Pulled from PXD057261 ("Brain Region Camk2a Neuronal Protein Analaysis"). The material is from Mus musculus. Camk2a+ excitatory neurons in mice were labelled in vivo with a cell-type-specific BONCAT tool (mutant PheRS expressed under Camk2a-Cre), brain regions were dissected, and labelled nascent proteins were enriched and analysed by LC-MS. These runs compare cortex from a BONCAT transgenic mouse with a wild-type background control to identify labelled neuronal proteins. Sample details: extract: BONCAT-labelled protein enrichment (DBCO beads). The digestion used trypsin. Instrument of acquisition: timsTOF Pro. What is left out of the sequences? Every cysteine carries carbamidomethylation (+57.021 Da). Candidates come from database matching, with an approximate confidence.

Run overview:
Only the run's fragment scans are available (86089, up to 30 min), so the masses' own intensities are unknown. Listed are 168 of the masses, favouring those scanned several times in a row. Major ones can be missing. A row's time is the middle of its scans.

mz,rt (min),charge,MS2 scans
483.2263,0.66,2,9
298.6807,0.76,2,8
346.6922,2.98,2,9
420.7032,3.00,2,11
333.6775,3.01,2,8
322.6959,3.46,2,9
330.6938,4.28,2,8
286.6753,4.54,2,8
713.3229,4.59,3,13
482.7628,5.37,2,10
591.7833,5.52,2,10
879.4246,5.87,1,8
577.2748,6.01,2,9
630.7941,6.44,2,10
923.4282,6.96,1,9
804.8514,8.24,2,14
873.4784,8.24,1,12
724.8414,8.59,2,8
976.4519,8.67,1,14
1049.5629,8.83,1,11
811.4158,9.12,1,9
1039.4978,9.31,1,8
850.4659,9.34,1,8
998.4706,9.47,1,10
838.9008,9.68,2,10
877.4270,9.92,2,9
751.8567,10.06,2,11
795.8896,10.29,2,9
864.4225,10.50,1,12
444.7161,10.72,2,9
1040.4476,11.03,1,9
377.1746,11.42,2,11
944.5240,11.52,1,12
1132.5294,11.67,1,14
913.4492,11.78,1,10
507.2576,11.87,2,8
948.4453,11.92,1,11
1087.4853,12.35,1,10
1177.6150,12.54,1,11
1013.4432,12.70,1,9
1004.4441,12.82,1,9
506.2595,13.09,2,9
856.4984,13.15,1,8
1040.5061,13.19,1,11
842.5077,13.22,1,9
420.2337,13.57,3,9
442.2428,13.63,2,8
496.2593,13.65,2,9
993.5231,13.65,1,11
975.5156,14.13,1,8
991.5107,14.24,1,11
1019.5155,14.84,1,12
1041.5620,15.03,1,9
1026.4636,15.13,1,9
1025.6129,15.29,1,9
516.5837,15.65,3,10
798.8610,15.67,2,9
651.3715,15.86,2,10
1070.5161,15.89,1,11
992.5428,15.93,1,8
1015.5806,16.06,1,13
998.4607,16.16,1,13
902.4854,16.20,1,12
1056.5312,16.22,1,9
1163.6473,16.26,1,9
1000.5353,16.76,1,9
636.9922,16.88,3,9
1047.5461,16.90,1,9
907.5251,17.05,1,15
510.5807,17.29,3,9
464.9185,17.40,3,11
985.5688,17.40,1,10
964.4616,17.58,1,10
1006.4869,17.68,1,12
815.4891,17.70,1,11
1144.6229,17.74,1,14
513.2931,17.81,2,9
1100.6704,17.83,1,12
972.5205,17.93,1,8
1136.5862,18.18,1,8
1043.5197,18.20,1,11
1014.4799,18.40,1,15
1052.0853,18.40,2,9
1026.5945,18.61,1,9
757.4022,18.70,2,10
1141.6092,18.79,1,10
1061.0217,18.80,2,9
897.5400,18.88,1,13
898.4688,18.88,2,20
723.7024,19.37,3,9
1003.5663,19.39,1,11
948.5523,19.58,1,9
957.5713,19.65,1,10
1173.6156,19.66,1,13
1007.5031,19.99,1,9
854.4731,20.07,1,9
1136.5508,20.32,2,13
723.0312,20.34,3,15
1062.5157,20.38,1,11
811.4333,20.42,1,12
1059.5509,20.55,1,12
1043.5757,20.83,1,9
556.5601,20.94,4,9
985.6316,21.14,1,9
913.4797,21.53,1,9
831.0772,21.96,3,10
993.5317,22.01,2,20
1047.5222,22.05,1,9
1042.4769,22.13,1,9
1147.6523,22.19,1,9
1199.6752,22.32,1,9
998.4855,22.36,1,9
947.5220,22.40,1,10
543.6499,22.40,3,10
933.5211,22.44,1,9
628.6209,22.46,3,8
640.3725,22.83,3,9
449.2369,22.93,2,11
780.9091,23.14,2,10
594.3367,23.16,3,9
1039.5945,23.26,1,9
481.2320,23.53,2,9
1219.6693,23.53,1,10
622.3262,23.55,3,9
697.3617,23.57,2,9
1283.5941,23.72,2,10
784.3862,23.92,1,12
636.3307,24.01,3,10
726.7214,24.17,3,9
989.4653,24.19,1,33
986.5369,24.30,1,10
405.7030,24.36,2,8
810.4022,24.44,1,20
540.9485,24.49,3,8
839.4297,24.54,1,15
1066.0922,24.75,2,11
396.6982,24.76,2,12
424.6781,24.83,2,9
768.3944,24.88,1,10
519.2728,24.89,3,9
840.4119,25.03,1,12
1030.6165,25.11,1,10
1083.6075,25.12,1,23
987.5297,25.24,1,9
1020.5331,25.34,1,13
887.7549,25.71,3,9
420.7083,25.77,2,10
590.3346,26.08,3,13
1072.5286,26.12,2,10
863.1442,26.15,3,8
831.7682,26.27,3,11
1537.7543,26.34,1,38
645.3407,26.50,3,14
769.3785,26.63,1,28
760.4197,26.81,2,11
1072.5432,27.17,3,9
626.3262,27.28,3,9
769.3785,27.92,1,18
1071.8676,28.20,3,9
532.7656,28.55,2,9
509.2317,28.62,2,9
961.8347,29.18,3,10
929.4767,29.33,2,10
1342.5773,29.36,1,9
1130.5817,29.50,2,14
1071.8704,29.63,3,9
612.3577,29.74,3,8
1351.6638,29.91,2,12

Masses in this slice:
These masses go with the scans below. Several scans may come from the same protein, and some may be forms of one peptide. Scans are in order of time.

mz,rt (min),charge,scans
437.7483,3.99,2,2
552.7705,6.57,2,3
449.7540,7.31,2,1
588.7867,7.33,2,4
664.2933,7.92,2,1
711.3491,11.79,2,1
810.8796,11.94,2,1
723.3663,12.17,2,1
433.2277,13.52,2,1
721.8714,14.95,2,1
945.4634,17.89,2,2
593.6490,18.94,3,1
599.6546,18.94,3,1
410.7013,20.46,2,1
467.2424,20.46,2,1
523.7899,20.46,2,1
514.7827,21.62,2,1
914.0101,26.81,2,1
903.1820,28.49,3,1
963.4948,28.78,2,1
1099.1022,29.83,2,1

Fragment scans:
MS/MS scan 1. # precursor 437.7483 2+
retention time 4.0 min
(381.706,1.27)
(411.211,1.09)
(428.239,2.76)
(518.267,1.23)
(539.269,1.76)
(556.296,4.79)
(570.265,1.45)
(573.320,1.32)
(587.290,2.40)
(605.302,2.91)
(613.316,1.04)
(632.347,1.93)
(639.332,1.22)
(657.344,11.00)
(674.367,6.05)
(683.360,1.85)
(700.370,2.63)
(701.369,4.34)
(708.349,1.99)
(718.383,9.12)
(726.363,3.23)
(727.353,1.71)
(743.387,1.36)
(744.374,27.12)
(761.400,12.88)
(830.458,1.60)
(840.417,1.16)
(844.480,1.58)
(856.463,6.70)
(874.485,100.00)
Call: ISTQNRR
Match confidence: 99%
Source protein: 26S proteasome non-ATPase regulatory subunit 3 (Psmd3, P14685)
Fragment annotation: 428.239 = y3-NH3, 556.296 = y4-NH3, 573.320 = y4, 657.344 = y5-NH3, 674.367 = y5, 683.360 = b6-NH3, 700.370 = b6, 743.387 = y6-H2O, 744.374 = y6-NH3, 761.400 = y6, 874.485 = p

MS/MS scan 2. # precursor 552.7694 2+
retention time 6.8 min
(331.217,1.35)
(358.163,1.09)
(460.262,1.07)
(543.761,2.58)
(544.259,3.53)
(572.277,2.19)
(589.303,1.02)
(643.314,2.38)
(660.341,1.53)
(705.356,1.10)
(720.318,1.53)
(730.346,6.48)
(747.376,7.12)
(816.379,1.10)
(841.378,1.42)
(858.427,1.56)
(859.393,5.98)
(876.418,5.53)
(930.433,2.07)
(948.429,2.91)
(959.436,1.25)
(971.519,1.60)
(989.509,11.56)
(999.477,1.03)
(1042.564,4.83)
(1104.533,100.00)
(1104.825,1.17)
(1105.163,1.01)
Call: DLESAEERR
Match confidence: 99%
Source protein: 26S proteasome non-ATPase regulatory subunit 3 (Psmd3, P14685)
Fragment annotation: 331.217 = y2, 358.163 = b3, 460.262 = y3, 543.761 = p-H2O++, 544.259 = p-NH3++, 572.277 = y4-NH3, 589.303 = y4, 643.314 = y5-NH3, 660.341 = y5, 730.346 = y6-NH3, 747.376 = y6, 859.393 = y7-NH3, 876.418 = y7, 930.433 = b8, 989.509 = y8, 1104.533 = p

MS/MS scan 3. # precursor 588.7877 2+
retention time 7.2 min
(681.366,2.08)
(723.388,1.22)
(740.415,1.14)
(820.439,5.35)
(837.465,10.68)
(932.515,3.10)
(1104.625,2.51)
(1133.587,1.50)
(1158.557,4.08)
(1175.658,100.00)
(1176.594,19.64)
Call: EDNYRGPAVR
Match confidence: 60%
Source protein: Coatomer subunit gamma-1 (Copg1, Q9QZE5), if the peptide is right
Fragment annotation: 932.515 = y8

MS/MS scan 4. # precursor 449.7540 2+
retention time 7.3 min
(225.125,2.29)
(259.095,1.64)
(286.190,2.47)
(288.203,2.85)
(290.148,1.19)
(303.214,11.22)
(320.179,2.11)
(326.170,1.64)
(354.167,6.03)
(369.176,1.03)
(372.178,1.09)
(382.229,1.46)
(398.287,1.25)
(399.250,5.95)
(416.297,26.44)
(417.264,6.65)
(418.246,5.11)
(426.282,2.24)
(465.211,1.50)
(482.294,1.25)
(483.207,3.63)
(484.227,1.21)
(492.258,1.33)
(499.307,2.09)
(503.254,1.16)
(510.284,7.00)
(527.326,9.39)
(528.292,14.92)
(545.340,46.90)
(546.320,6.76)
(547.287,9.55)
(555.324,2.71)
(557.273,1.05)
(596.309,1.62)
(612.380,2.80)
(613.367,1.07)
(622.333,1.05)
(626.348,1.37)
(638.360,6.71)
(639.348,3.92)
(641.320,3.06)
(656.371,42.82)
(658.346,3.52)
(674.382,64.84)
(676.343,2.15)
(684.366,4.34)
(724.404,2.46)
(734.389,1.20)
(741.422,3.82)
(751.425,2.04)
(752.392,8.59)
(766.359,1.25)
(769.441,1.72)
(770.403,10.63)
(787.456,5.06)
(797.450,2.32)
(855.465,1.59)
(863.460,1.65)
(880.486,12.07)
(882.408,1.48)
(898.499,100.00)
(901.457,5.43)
Call: ELE(-18.01)EIRK
Match confidence: 45%
Runners-up: E(-18.01)LEEIRK (prob. 20%); E(-18.01)LEELRK (prob. 20%)
Source protein: Ubiquitin-conjugating enzyme E2 L3 (Ube2l3, P68037) (or a close relative)
Fragment annotation (top candidate): 225.125 = b2-H2O, 286.190 = y2-NH3, 303.214 = y2, 320.179 = y5-NH3++, 326.170 = a3, 354.167 = b3, 398.287 = y3-H2O, 416.297 = y3, 483.207 = b4, 527.326 = y4-H2O, 545.340 = y4, 638.360 = y5-H2O, 639.348 = y5-NH3, 656.371 = y5, 752.392 = b6, 898.499 = p

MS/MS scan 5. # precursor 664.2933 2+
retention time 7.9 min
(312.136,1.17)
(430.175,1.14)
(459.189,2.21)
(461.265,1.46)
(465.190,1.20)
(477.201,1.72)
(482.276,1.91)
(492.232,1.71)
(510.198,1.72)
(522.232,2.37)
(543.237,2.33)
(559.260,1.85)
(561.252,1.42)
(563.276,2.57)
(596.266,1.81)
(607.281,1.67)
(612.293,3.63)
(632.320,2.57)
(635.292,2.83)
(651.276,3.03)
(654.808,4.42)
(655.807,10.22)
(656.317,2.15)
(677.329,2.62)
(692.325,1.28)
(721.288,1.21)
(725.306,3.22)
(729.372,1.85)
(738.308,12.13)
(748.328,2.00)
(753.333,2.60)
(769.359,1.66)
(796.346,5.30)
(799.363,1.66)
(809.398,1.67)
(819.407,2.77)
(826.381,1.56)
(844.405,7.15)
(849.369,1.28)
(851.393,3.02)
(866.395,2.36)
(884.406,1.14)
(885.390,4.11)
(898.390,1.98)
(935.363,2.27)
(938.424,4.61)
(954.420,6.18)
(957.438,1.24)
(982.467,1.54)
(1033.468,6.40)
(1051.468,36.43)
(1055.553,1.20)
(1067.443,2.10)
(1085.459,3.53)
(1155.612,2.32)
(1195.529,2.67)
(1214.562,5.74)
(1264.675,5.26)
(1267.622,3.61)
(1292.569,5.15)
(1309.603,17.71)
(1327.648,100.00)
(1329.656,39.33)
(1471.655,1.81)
Call: LEM(+15.99)SISESCQK
Match confidence: 90%
Source protein: Transmembrane protein 132B (Tmem132b, F7BAB2)
Fragment annotation: 459.189 = b4-H2O, 477.201 = b4, 522.232 = y4, 543.237 = y9++, 651.276 = y5, 721.288 = y6-NH3, 738.308 = y6, 851.393 = y7, 938.424 = y8, 1067.443 = y9-H2O, 1085.459 = y9

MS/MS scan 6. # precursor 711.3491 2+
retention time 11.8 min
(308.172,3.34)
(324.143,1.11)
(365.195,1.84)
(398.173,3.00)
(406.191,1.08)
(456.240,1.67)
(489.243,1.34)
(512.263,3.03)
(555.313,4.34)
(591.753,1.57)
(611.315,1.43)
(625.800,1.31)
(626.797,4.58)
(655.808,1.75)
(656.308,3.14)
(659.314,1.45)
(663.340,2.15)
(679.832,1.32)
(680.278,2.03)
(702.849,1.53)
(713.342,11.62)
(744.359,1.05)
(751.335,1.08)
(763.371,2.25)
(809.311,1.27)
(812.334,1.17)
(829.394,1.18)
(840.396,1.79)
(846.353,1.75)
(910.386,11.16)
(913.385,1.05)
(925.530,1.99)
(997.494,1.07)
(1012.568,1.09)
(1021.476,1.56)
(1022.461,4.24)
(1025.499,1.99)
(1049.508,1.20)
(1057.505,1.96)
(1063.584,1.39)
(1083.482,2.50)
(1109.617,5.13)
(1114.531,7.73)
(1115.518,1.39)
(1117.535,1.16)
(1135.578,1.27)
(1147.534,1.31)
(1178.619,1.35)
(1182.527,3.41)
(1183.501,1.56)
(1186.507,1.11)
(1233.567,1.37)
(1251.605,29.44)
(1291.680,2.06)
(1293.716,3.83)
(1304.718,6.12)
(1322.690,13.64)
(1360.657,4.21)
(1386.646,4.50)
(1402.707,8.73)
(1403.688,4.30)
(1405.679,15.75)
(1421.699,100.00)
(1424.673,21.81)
Call: AVHGFFTSNNATR
Match confidence: 90%
Source protein: 26S proteasome non-ATPase regulatory subunit 3 (Psmd3, P14685)
Fragment annotation: 308.172 = b3, 365.195 = b4, 512.263 = b5, 763.371 = y7, 829.394 = b8-H2O, 1057.505 = y9, 1114.531 = y10, 1233.567 = y11-H2O, 1251.605 = y11, 1421.699 = p

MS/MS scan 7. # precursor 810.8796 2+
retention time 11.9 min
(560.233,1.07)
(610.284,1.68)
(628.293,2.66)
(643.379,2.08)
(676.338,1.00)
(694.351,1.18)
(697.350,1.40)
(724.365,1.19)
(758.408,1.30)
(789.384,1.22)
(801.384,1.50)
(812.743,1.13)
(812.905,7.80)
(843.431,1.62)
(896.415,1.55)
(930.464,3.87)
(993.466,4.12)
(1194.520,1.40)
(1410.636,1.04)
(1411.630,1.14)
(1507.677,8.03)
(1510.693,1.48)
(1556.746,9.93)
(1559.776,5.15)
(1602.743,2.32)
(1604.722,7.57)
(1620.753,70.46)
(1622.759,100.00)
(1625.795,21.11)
Call: LPESSNPGDLTM(+15.99)TSR
Match confidence: 90%
Source protein: Transmembrane protein 132B (Tmem132b, F7BAB2)
Fragment annotation: 610.284 = b6-H2O, 628.293 = b6, 724.365 = y6, 896.415 = y8, 993.466 = y9, 1507.677 = y14, 1620.753 = p

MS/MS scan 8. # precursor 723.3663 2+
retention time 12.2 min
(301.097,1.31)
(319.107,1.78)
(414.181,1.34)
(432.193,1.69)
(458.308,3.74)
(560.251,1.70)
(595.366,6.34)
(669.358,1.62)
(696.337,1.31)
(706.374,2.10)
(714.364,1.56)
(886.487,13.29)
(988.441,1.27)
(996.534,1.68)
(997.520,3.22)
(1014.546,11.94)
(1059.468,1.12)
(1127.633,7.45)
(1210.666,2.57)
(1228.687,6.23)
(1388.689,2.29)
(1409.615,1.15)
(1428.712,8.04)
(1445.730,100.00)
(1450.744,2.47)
Call: GCTLQYQHALVR
Match confidence: 99%
Source protein: Transmembrane protein 132B (Tmem132b, F7BAB2)
Fragment annotation: 301.097 = b3-H2O, 319.107 = b3, 414.181 = b4-H2O, 432.193 = b4, 458.308 = y4, 560.251 = b5, 595.366 = y5, 714.364 = p-H2O++, 886.487 = y7, 988.441 = b8, 997.520 = y8-NH3, 1014.546 = y8, 1059.468 = b9, 1127.633 = y9, 1210.666 = y10-H2O, 1228.687 = y10, 1445.730 = p

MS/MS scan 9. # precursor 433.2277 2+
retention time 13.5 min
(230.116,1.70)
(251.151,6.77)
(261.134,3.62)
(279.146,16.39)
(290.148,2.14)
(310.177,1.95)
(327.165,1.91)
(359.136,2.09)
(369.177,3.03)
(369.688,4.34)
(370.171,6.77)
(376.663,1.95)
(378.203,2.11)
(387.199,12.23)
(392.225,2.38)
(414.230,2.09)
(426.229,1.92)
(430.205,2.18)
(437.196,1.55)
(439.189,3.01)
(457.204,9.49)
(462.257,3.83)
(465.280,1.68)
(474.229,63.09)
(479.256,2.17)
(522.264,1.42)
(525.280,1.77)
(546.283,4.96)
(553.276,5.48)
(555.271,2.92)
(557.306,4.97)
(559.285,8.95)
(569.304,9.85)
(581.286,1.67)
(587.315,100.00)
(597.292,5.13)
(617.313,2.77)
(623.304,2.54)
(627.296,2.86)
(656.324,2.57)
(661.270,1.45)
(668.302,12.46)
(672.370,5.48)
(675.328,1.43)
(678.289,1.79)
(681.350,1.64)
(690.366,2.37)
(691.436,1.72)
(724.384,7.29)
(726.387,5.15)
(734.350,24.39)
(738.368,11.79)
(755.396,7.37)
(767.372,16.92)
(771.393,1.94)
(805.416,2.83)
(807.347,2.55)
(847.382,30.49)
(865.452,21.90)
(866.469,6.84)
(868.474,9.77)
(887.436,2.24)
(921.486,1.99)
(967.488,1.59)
Call: (+27.99)-LHISPDR
Match confidence: 85%
Source protein: Macrophage migration inhibitory factor (Mif, P34884)
Fragment annotation: 251.151 = a2, 261.134 = b2-H2O, 279.146 = b2, 290.148 = y2, 370.171 = y3-NH3, 387.199 = y3, 392.225 = b3, 457.204 = y4-NH3, 474.229 = y4, 479.256 = b4, 569.304 = y5-H2O, 587.315 = y5, 724.384 = y6, 865.452 = p

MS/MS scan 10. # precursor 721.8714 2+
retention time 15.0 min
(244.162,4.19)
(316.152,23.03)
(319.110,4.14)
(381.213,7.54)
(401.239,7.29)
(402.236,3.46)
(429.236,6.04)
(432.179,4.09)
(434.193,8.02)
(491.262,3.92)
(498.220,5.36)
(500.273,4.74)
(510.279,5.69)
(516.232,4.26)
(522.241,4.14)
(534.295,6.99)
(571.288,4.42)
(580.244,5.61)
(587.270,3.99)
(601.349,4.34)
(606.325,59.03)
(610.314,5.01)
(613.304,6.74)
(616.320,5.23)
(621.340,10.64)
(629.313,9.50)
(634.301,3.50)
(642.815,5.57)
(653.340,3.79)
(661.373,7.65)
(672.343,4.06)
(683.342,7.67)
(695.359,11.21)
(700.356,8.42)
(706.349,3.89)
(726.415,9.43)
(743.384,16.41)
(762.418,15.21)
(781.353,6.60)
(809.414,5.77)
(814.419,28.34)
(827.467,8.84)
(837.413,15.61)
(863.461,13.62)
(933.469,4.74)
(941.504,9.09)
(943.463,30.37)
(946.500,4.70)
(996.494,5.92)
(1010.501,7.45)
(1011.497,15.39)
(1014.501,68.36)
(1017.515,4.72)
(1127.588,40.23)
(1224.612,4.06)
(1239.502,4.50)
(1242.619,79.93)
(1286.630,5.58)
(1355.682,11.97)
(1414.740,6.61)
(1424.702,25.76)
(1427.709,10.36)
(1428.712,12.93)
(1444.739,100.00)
Call: SLDIAEAHPQFSK
Match confidence: 99%
Source protein: BR serine/threonine kinase 2 (Brsk2, G3UWV4)
Fragment annotation: 316.152 = b3, 381.213 = y3, 401.239 = a4, 429.236 = b4, 491.262 = y4-H2O, 500.273 = b5, 606.325 = y5, 613.304 = y11-NH3++, 629.313 = b6, 700.356 = b7, 743.384 = y6, 809.414 = a8, 814.419 = y7, 837.413 = b8, 943.463 = y8, 996.494 = y9-H2O, 1014.501 = y9, 1127.588 = y10, 1224.612 = y11-H2O, 1242.619 = y11, 1355.682 = y12

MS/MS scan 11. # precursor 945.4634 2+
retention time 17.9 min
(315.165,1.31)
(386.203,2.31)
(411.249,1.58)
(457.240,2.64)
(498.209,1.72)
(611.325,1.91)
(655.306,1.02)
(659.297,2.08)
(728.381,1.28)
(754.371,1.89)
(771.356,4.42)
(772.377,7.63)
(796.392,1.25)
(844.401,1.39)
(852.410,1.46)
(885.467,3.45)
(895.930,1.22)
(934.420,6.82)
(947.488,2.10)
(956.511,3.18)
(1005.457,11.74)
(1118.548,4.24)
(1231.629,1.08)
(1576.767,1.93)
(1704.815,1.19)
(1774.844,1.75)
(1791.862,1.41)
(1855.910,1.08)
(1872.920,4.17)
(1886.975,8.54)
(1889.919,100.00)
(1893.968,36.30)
Call: VSQAASDLLAYCEAHVR
Match confidence: 99%
Source protein: Guanine nucleotide-binding protein G(I)/G(S)/G(O) subunit gamma-4 (Gng4, P50153)
Fragment annotation: 315.165 = b3, 386.203 = b4, 411.249 = y3, 457.240 = b5, 611.325 = y5, 659.297 = b7, 754.371 = b8-H2O, 771.356 = y6, 772.377 = b8, 852.410 = y15++, 885.467 = b9, 895.930 = y16++, 934.420 = y7, 956.511 = b10, 1005.457 = y8, 1118.548 = y9, 1231.629 = y10, 1889.919 = p

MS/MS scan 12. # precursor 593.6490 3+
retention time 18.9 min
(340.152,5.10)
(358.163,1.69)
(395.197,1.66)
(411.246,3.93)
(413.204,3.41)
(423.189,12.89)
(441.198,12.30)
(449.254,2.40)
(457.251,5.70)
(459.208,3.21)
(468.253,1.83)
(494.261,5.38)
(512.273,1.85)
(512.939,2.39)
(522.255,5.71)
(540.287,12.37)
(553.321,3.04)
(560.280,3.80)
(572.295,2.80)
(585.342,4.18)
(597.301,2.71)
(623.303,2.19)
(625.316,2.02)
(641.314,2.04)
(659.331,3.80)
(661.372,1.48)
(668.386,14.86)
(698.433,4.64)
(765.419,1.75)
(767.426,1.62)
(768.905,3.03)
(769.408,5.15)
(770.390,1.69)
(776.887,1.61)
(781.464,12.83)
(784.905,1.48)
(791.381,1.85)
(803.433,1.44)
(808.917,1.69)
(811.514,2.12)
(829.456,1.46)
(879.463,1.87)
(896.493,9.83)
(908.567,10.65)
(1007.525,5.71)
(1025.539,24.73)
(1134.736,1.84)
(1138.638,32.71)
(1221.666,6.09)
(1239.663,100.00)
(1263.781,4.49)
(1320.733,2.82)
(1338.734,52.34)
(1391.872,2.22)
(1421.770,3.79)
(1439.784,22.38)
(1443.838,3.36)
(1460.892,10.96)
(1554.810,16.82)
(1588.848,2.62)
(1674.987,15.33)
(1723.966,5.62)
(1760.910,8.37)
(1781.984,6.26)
Call: ELDT(-18.01)VTLEDIKEHVR
Match confidence: 60%
Runners-up: ELD(-18.01)TVTLEDIKEHVR (prob. 15%); ELDTVT(-18.01)LEDIKEHVR (prob. 5%)
The doubt is over which residue is modified.
Source protein: 26S proteasome non-ATPase regulatory subunit 3 (Psmd3, P14685)
Fragment annotation (top candidate): 340.152 = b3-H2O, 358.163 = b3, 411.246 = y3, 413.204 = a4, 423.189 = b4-H2O, 441.198 = b4, 459.208 = internal TLED, 512.939 = y13+++, 522.255 = b5-H2O, 540.287 = y4, 623.303 = b6-H2O, 641.314 = b6, 661.372 = y11-NH3++, 668.386 = y5, 768.905 = y13++, 769.408 = y13++ isotope, 781.464 = y6, 879.463 = y7-NH3, 896.493 = y7, 1007.525 = y8-H2O, 1025.539 = y8, 1138.638 = y9, 1221.666 = y10-H2O, 1239.663 = b11, 1320.733 = y11-H2O, 1338.734 = y11, 1421.770 = y12

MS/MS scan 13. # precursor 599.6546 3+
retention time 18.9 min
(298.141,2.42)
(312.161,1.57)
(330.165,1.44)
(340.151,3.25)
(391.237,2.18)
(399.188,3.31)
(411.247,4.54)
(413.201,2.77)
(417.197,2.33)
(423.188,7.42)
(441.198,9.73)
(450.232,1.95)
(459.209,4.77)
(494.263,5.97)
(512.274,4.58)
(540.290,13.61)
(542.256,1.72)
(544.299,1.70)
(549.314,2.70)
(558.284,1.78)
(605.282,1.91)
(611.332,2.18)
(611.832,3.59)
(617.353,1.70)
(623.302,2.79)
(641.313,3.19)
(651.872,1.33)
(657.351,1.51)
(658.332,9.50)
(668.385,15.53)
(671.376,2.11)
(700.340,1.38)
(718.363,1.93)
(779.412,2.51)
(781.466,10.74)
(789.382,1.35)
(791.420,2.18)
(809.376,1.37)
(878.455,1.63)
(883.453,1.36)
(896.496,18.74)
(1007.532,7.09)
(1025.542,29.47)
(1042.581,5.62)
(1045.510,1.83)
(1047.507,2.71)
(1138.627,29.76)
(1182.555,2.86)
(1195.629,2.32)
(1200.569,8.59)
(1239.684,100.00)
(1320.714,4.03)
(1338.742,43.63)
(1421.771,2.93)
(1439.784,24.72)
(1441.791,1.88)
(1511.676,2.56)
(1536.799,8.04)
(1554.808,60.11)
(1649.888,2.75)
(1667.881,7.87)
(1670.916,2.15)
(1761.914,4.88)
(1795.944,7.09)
Call: ELDTVTLEDIKEHVR
Match confidence: 99%
Source protein: 26S proteasome non-ATPase regulatory subunit 3 (Psmd3, P14685)
Fragment annotation: 330.165 = a3, 340.151 = b3-H2O, 391.237 = y6++, 411.247 = y3, 417.197 = internal DTVT, 441.198 = b4-H2O, 459.209 = b4, 540.290 = y4, 558.284 = b5, 611.332 = y10-H2O++, 611.832 = y10-NH3++, 641.313 = b6-H2O, 668.385 = y5, 781.466 = y6, 883.453 = b8-H2O, 896.496 = y7, 1007.532 = y8-H2O, 1025.542 = y8, 1138.627 = y9, 1239.684 = y10, 1320.714 = y11-H2O, 1338.742 = y11, 1421.771 = y12-H2O, 1439.784 = y12, 1536.799 = y13-H2O, 1554.808 = y13, 1649.888 = y14-H2O, 1667.881 = y14

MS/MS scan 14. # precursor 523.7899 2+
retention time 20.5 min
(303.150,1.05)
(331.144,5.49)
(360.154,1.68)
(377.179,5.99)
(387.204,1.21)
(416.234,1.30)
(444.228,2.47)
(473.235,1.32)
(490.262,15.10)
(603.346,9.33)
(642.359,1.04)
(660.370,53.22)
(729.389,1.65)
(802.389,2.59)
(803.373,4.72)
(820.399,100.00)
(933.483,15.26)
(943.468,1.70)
Call: LLCGLLSDR
Match confidence: 99%
Source protein: Macrophage migration inhibitory factor (Mif, P34884)
Fragment annotation: 331.144 = internal LCG, 360.154 = y3-NH3, 377.179 = y3, 387.204 = b3, 416.234 = a4, 444.228 = b4, 473.235 = y4-NH3, 490.262 = y4, 603.346 = y5, 642.359 = y6-H2O, 660.370 = y6, 802.389 = y7-H2O, 803.373 = y7-NH3, 820.399 = y7, 933.483 = y8

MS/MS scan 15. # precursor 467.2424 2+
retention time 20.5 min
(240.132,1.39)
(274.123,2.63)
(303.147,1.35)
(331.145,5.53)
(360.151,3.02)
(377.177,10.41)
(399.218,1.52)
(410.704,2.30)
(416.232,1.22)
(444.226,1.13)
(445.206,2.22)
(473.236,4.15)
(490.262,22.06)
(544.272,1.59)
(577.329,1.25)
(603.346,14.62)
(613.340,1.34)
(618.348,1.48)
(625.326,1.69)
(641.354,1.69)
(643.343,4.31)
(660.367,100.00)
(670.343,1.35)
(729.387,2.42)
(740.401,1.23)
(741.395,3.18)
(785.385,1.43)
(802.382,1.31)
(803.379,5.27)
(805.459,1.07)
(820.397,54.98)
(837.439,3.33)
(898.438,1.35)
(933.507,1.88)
Against scan 14, the neutral mass is about 113.10 Da lighter. Recurring here: scan 14's y3, y4, y5, y6 and y7.
Call: LCGLLSDR
Match confidence: 99%
Source protein: Macrophage migration inhibitory factor (Mif, P34884)
Fragment annotation: 274.123 = b2, 303.147 = a3, 331.145 = b3, 360.151 = y3-NH3, 377.177 = y3, 410.704 = y7++, 416.232 = a4, 444.226 = b4, 473.236 = y4-NH3, 490.262 = y4, 603.346 = y5, 643.343 = y6-NH3, 660.367 = y6, 802.382 = y7-H2O, 803.379 = y7-NH3, 820.397 = y7

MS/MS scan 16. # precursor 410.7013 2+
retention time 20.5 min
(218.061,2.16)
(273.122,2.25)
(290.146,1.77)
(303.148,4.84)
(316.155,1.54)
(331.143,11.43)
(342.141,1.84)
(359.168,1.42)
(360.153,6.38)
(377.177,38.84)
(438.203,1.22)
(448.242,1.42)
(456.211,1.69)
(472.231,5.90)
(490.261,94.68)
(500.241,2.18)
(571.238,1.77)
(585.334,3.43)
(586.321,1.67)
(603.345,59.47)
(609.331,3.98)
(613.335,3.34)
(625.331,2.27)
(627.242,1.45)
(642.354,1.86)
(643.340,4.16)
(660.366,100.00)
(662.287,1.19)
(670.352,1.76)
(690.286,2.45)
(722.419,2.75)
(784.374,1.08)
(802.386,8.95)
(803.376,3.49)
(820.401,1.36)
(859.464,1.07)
Relative to scan 15, this peptide measures about 113.08 Da lighter. Shared peaks include scan 15's y3, y4, y5 and y6. Moved by the same mass: that scan's b3 to 218.061 (b2 here), b4 to 331.143 (b3 here).
Call: CGLLSDR
Match confidence: 99%
Source protein: Macrophage migration inhibitory factor (Mif, P34884)
Fragment annotation: 218.061 = b2, 273.122 = y2-NH3, 290.146 = y2, 303.148 = a3, 331.143 = b3, 359.168 = y3-H2O, 360.153 = y3-NH3, 377.177 = y3, 490.261 = y4, 585.334 = y5-H2O, 586.321 = y5-NH3, 603.345 = y5, 642.354 = y6-H2O, 643.340 = y6-NH3, 660.366 = y6, 820.401 = p

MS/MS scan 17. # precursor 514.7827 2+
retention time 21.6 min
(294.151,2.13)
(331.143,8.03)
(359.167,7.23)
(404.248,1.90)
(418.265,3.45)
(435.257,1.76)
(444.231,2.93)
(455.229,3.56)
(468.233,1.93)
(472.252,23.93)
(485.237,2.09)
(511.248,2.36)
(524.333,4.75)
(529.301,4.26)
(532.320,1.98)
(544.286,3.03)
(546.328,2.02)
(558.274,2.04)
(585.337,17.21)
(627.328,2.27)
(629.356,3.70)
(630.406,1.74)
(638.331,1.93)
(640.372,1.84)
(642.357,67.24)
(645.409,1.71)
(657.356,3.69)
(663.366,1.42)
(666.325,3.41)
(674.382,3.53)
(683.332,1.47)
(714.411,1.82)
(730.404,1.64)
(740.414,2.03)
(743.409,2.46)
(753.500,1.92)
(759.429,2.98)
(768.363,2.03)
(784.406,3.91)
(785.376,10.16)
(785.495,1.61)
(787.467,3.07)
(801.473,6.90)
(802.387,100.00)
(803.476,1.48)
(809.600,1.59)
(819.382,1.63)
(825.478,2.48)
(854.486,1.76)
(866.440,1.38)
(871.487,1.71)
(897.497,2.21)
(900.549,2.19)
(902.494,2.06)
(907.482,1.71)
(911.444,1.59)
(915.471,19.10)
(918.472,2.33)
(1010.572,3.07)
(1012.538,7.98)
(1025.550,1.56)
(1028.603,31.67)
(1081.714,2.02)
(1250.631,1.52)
Against scan 14, the neutral mass is about 18.01 Da lighter. The peaks in common include that scan's b4. Shifted by that mass: scan 14's y3 to 359.167, y4 to 472.252, y5 to 585.337, y6 to 642.357, y7 to 802.387.
Call: LLCGLLSD(-18.01)R
Match confidence: 55%
Runners-up: LLCGLLS(-18.01)DR (prob. 35%)
The doubt is over which residue is modified.
Source protein: Macrophage migration inhibitory factor (Mif, P34884)
Fragment annotation (top candidate): 331.143 = internal LCG, 359.167 = y3, 444.231 = b4, 455.229 = y4-NH3, 472.252 = y4, 585.337 = y5, 642.357 = y6, 802.387 = y7, 915.471 = y8

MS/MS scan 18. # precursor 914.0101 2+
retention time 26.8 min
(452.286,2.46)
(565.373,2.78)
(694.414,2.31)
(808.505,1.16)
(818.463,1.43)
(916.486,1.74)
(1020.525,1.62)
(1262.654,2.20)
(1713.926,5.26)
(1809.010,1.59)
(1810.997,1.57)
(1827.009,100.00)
Call: LPLQIEISDTELSQIK
Match confidence: 90%
Source protein: Transmembrane protein 132B (Tmem132b, F7BAB2)
Fragment annotation: 452.286 = b4, 565.373 = b5, 694.414 = b6, 818.463 = y7, 1020.525 = y9, 1262.654 = y11, 1713.926 = y15, 1827.009 = p

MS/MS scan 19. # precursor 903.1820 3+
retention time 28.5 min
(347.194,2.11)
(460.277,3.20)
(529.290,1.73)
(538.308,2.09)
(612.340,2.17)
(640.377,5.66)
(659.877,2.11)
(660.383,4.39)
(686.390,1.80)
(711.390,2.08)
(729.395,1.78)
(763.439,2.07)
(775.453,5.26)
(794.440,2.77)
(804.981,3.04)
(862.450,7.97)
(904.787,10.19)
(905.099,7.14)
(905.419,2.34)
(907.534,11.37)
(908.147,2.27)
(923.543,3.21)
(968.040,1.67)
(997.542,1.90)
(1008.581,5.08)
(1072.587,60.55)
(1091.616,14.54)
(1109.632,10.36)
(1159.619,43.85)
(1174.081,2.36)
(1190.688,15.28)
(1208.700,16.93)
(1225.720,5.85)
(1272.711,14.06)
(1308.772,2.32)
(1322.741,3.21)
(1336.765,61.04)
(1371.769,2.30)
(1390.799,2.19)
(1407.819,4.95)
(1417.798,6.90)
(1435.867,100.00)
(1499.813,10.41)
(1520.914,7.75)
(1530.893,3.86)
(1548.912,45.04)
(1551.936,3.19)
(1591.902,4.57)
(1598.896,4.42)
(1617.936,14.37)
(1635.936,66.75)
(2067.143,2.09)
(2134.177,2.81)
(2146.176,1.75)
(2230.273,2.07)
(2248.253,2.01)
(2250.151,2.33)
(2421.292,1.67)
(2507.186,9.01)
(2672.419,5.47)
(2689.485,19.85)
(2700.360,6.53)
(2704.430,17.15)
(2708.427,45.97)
Call: ILAGREPGITTVQVLSPLSDSILAEK
Match confidence: 99%
Source protein: Transmembrane protein 132B (Tmem132b, F7BAB2)
Fragment annotation: 347.194 = y3, 460.277 = y4, 640.377 = b6, 659.877 = b13-H2O++, 686.390 = y13++, 862.450 = y8, 907.534 = b9, 923.543 = b18++, 1008.581 = b10, 1072.587 = y10, 1091.616 = b11-H2O, 1109.632 = b11, 1159.619 = y11, 1190.688 = b12-H2O, 1208.700 = b12, 1272.711 = y12, 1336.765 = b13, 1371.769 = y13, 1520.914 = a15, 1530.893 = b15-H2O, 1548.912 = b15, 1598.896 = y15, 1617.936 = b16-H2O, 1635.936 = b16, 2248.253 = b22

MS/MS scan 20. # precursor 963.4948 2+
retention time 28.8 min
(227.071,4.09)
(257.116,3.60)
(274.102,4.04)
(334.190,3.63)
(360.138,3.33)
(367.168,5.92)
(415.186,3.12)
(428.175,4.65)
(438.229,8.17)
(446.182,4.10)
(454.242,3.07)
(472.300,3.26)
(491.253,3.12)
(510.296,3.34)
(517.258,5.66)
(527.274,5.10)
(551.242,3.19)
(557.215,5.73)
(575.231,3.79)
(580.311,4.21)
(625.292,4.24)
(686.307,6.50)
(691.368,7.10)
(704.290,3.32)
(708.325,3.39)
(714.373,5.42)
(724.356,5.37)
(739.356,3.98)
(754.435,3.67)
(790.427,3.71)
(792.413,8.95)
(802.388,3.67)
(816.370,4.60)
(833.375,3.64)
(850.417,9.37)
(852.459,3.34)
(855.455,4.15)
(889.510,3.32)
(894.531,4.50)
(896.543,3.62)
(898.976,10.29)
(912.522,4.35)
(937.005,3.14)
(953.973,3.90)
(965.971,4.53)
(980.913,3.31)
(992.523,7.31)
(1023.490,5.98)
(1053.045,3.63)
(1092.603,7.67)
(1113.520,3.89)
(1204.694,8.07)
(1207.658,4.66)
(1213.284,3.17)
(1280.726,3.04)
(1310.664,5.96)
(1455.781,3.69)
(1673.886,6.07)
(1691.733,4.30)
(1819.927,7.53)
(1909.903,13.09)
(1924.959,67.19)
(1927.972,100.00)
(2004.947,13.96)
Call: EGDTATFLVSLTSGSLAEK
Match confidence: 65%
Source protein: Transmembrane protein 132B (Tmem132b, F7BAB2), if the peptide is right
Fragment annotation: 274.102 = a3, 557.215 = b6-H2O, 575.231 = b6, 691.368 = y7, 704.290 = b7-H2O, 792.413 = y8, 898.976 = y18++, 992.523 = y10, 1204.694 = y12

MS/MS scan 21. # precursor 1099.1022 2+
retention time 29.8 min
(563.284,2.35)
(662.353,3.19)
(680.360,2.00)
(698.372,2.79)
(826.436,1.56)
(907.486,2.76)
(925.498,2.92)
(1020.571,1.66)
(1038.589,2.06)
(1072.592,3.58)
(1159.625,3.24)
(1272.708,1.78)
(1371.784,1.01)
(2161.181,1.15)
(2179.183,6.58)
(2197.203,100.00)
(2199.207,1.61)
Compared with scan 19, the neutral mass is about 510.33 Da lighter. Shared peaks include that scan's y10, y11, y12 and y13. Moved by the same mass: scan 19's b12 to 698.372 (b7 here), b13 to 826.436 (b8 here), b15 to 1038.589 (b10 here).
Call: EPGITTVQVLSPLSDSILAEK
Match confidence: 90%
Source protein: Transmembrane protein 132B (Tmem132b, F7BAB2)
Fragment annotation: 680.360 = b7-H2O, 698.372 = b7, 826.436 = b8, 907.486 = b9-H2O, 925.498 = b9, 1020.571 = b10-H2O, 1038.589 = b10, 1072.592 = y10, 1159.625 = y11, 1272.708 = y12, 1371.784 = y13, 2197.203 = p

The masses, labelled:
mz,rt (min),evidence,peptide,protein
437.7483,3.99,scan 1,ISTQNRR,Psmd3
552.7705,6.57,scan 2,DLESAEERR,Psmd3
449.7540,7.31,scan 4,ELE(-18.01)EIRK (site uncertain),Ube2l3 (or a close relative)
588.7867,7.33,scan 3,EDNYRGPAVR (uncertain),"Copg1, if the peptide is right"
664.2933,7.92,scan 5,LEM(+15.99)SISESCQK,Tmem132b
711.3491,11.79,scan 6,AVHGFFTSNNATR,Psmd3
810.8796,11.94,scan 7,LPESSNPGDLTM(+15.99)TSR,Tmem132b
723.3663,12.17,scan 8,GCTLQYQHALVR,Tmem132b
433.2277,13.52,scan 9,(+27.99)-LHISPDR,Mif
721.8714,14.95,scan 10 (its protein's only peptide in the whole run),SLDIAEAHPQFSK,Brsk2 (rests on one peptide)
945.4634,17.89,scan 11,VSQAASDLLAYCEAHVR,Gng4
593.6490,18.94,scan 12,ELDT(-18.01)VTLEDIKEHVR (site uncertain),Psmd3
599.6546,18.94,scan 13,ELDTVTLEDIKEHVR,Psmd3
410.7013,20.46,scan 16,CGLLSDR,Mif
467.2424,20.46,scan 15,LCGLLSDR,Mif
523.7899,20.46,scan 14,LLCGLLSDR,Mif
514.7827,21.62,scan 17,LLCGLLSD(-18.01)R (site uncertain),Mif
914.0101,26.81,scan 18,LPLQIEISDTELSQIK,Tmem132b
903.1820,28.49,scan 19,ILAGREPGITTVQVLSPLSDSILAEK,Tmem132b
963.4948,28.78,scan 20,EGDTATFLVSLTSGSLAEK (uncertain),"Tmem132b, if the peptide is right"
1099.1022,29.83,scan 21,EPGITTVQVLSPLSDSILAEK,Tmem132b

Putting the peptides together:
- Scans 1, 2, 6, 12 and 13: 4 peptides of 26S proteasome non-ATPase regulatory subunit 3 (Psmd3, P14685). These scans cover residues 62-76, 112-124, 191-197 and 500-508 of its 530 residues.
- Scans 5, 7, 8, 18, 19 and 21: 6 peptides of Transmembrane protein 132B (Tmem132b, F7BAB2). These scans cover residues 520-535, 563-574, 624-649, 764-774 and 878-892 of its 1078 residues. Scan 20 may belong here too.
- Scans 9, 14, 15, 16 and 17: 4 peptides of Macrophage migration inhibitory factor (Mif, P34884). These scans cover residues 79-94 of its 115 residues.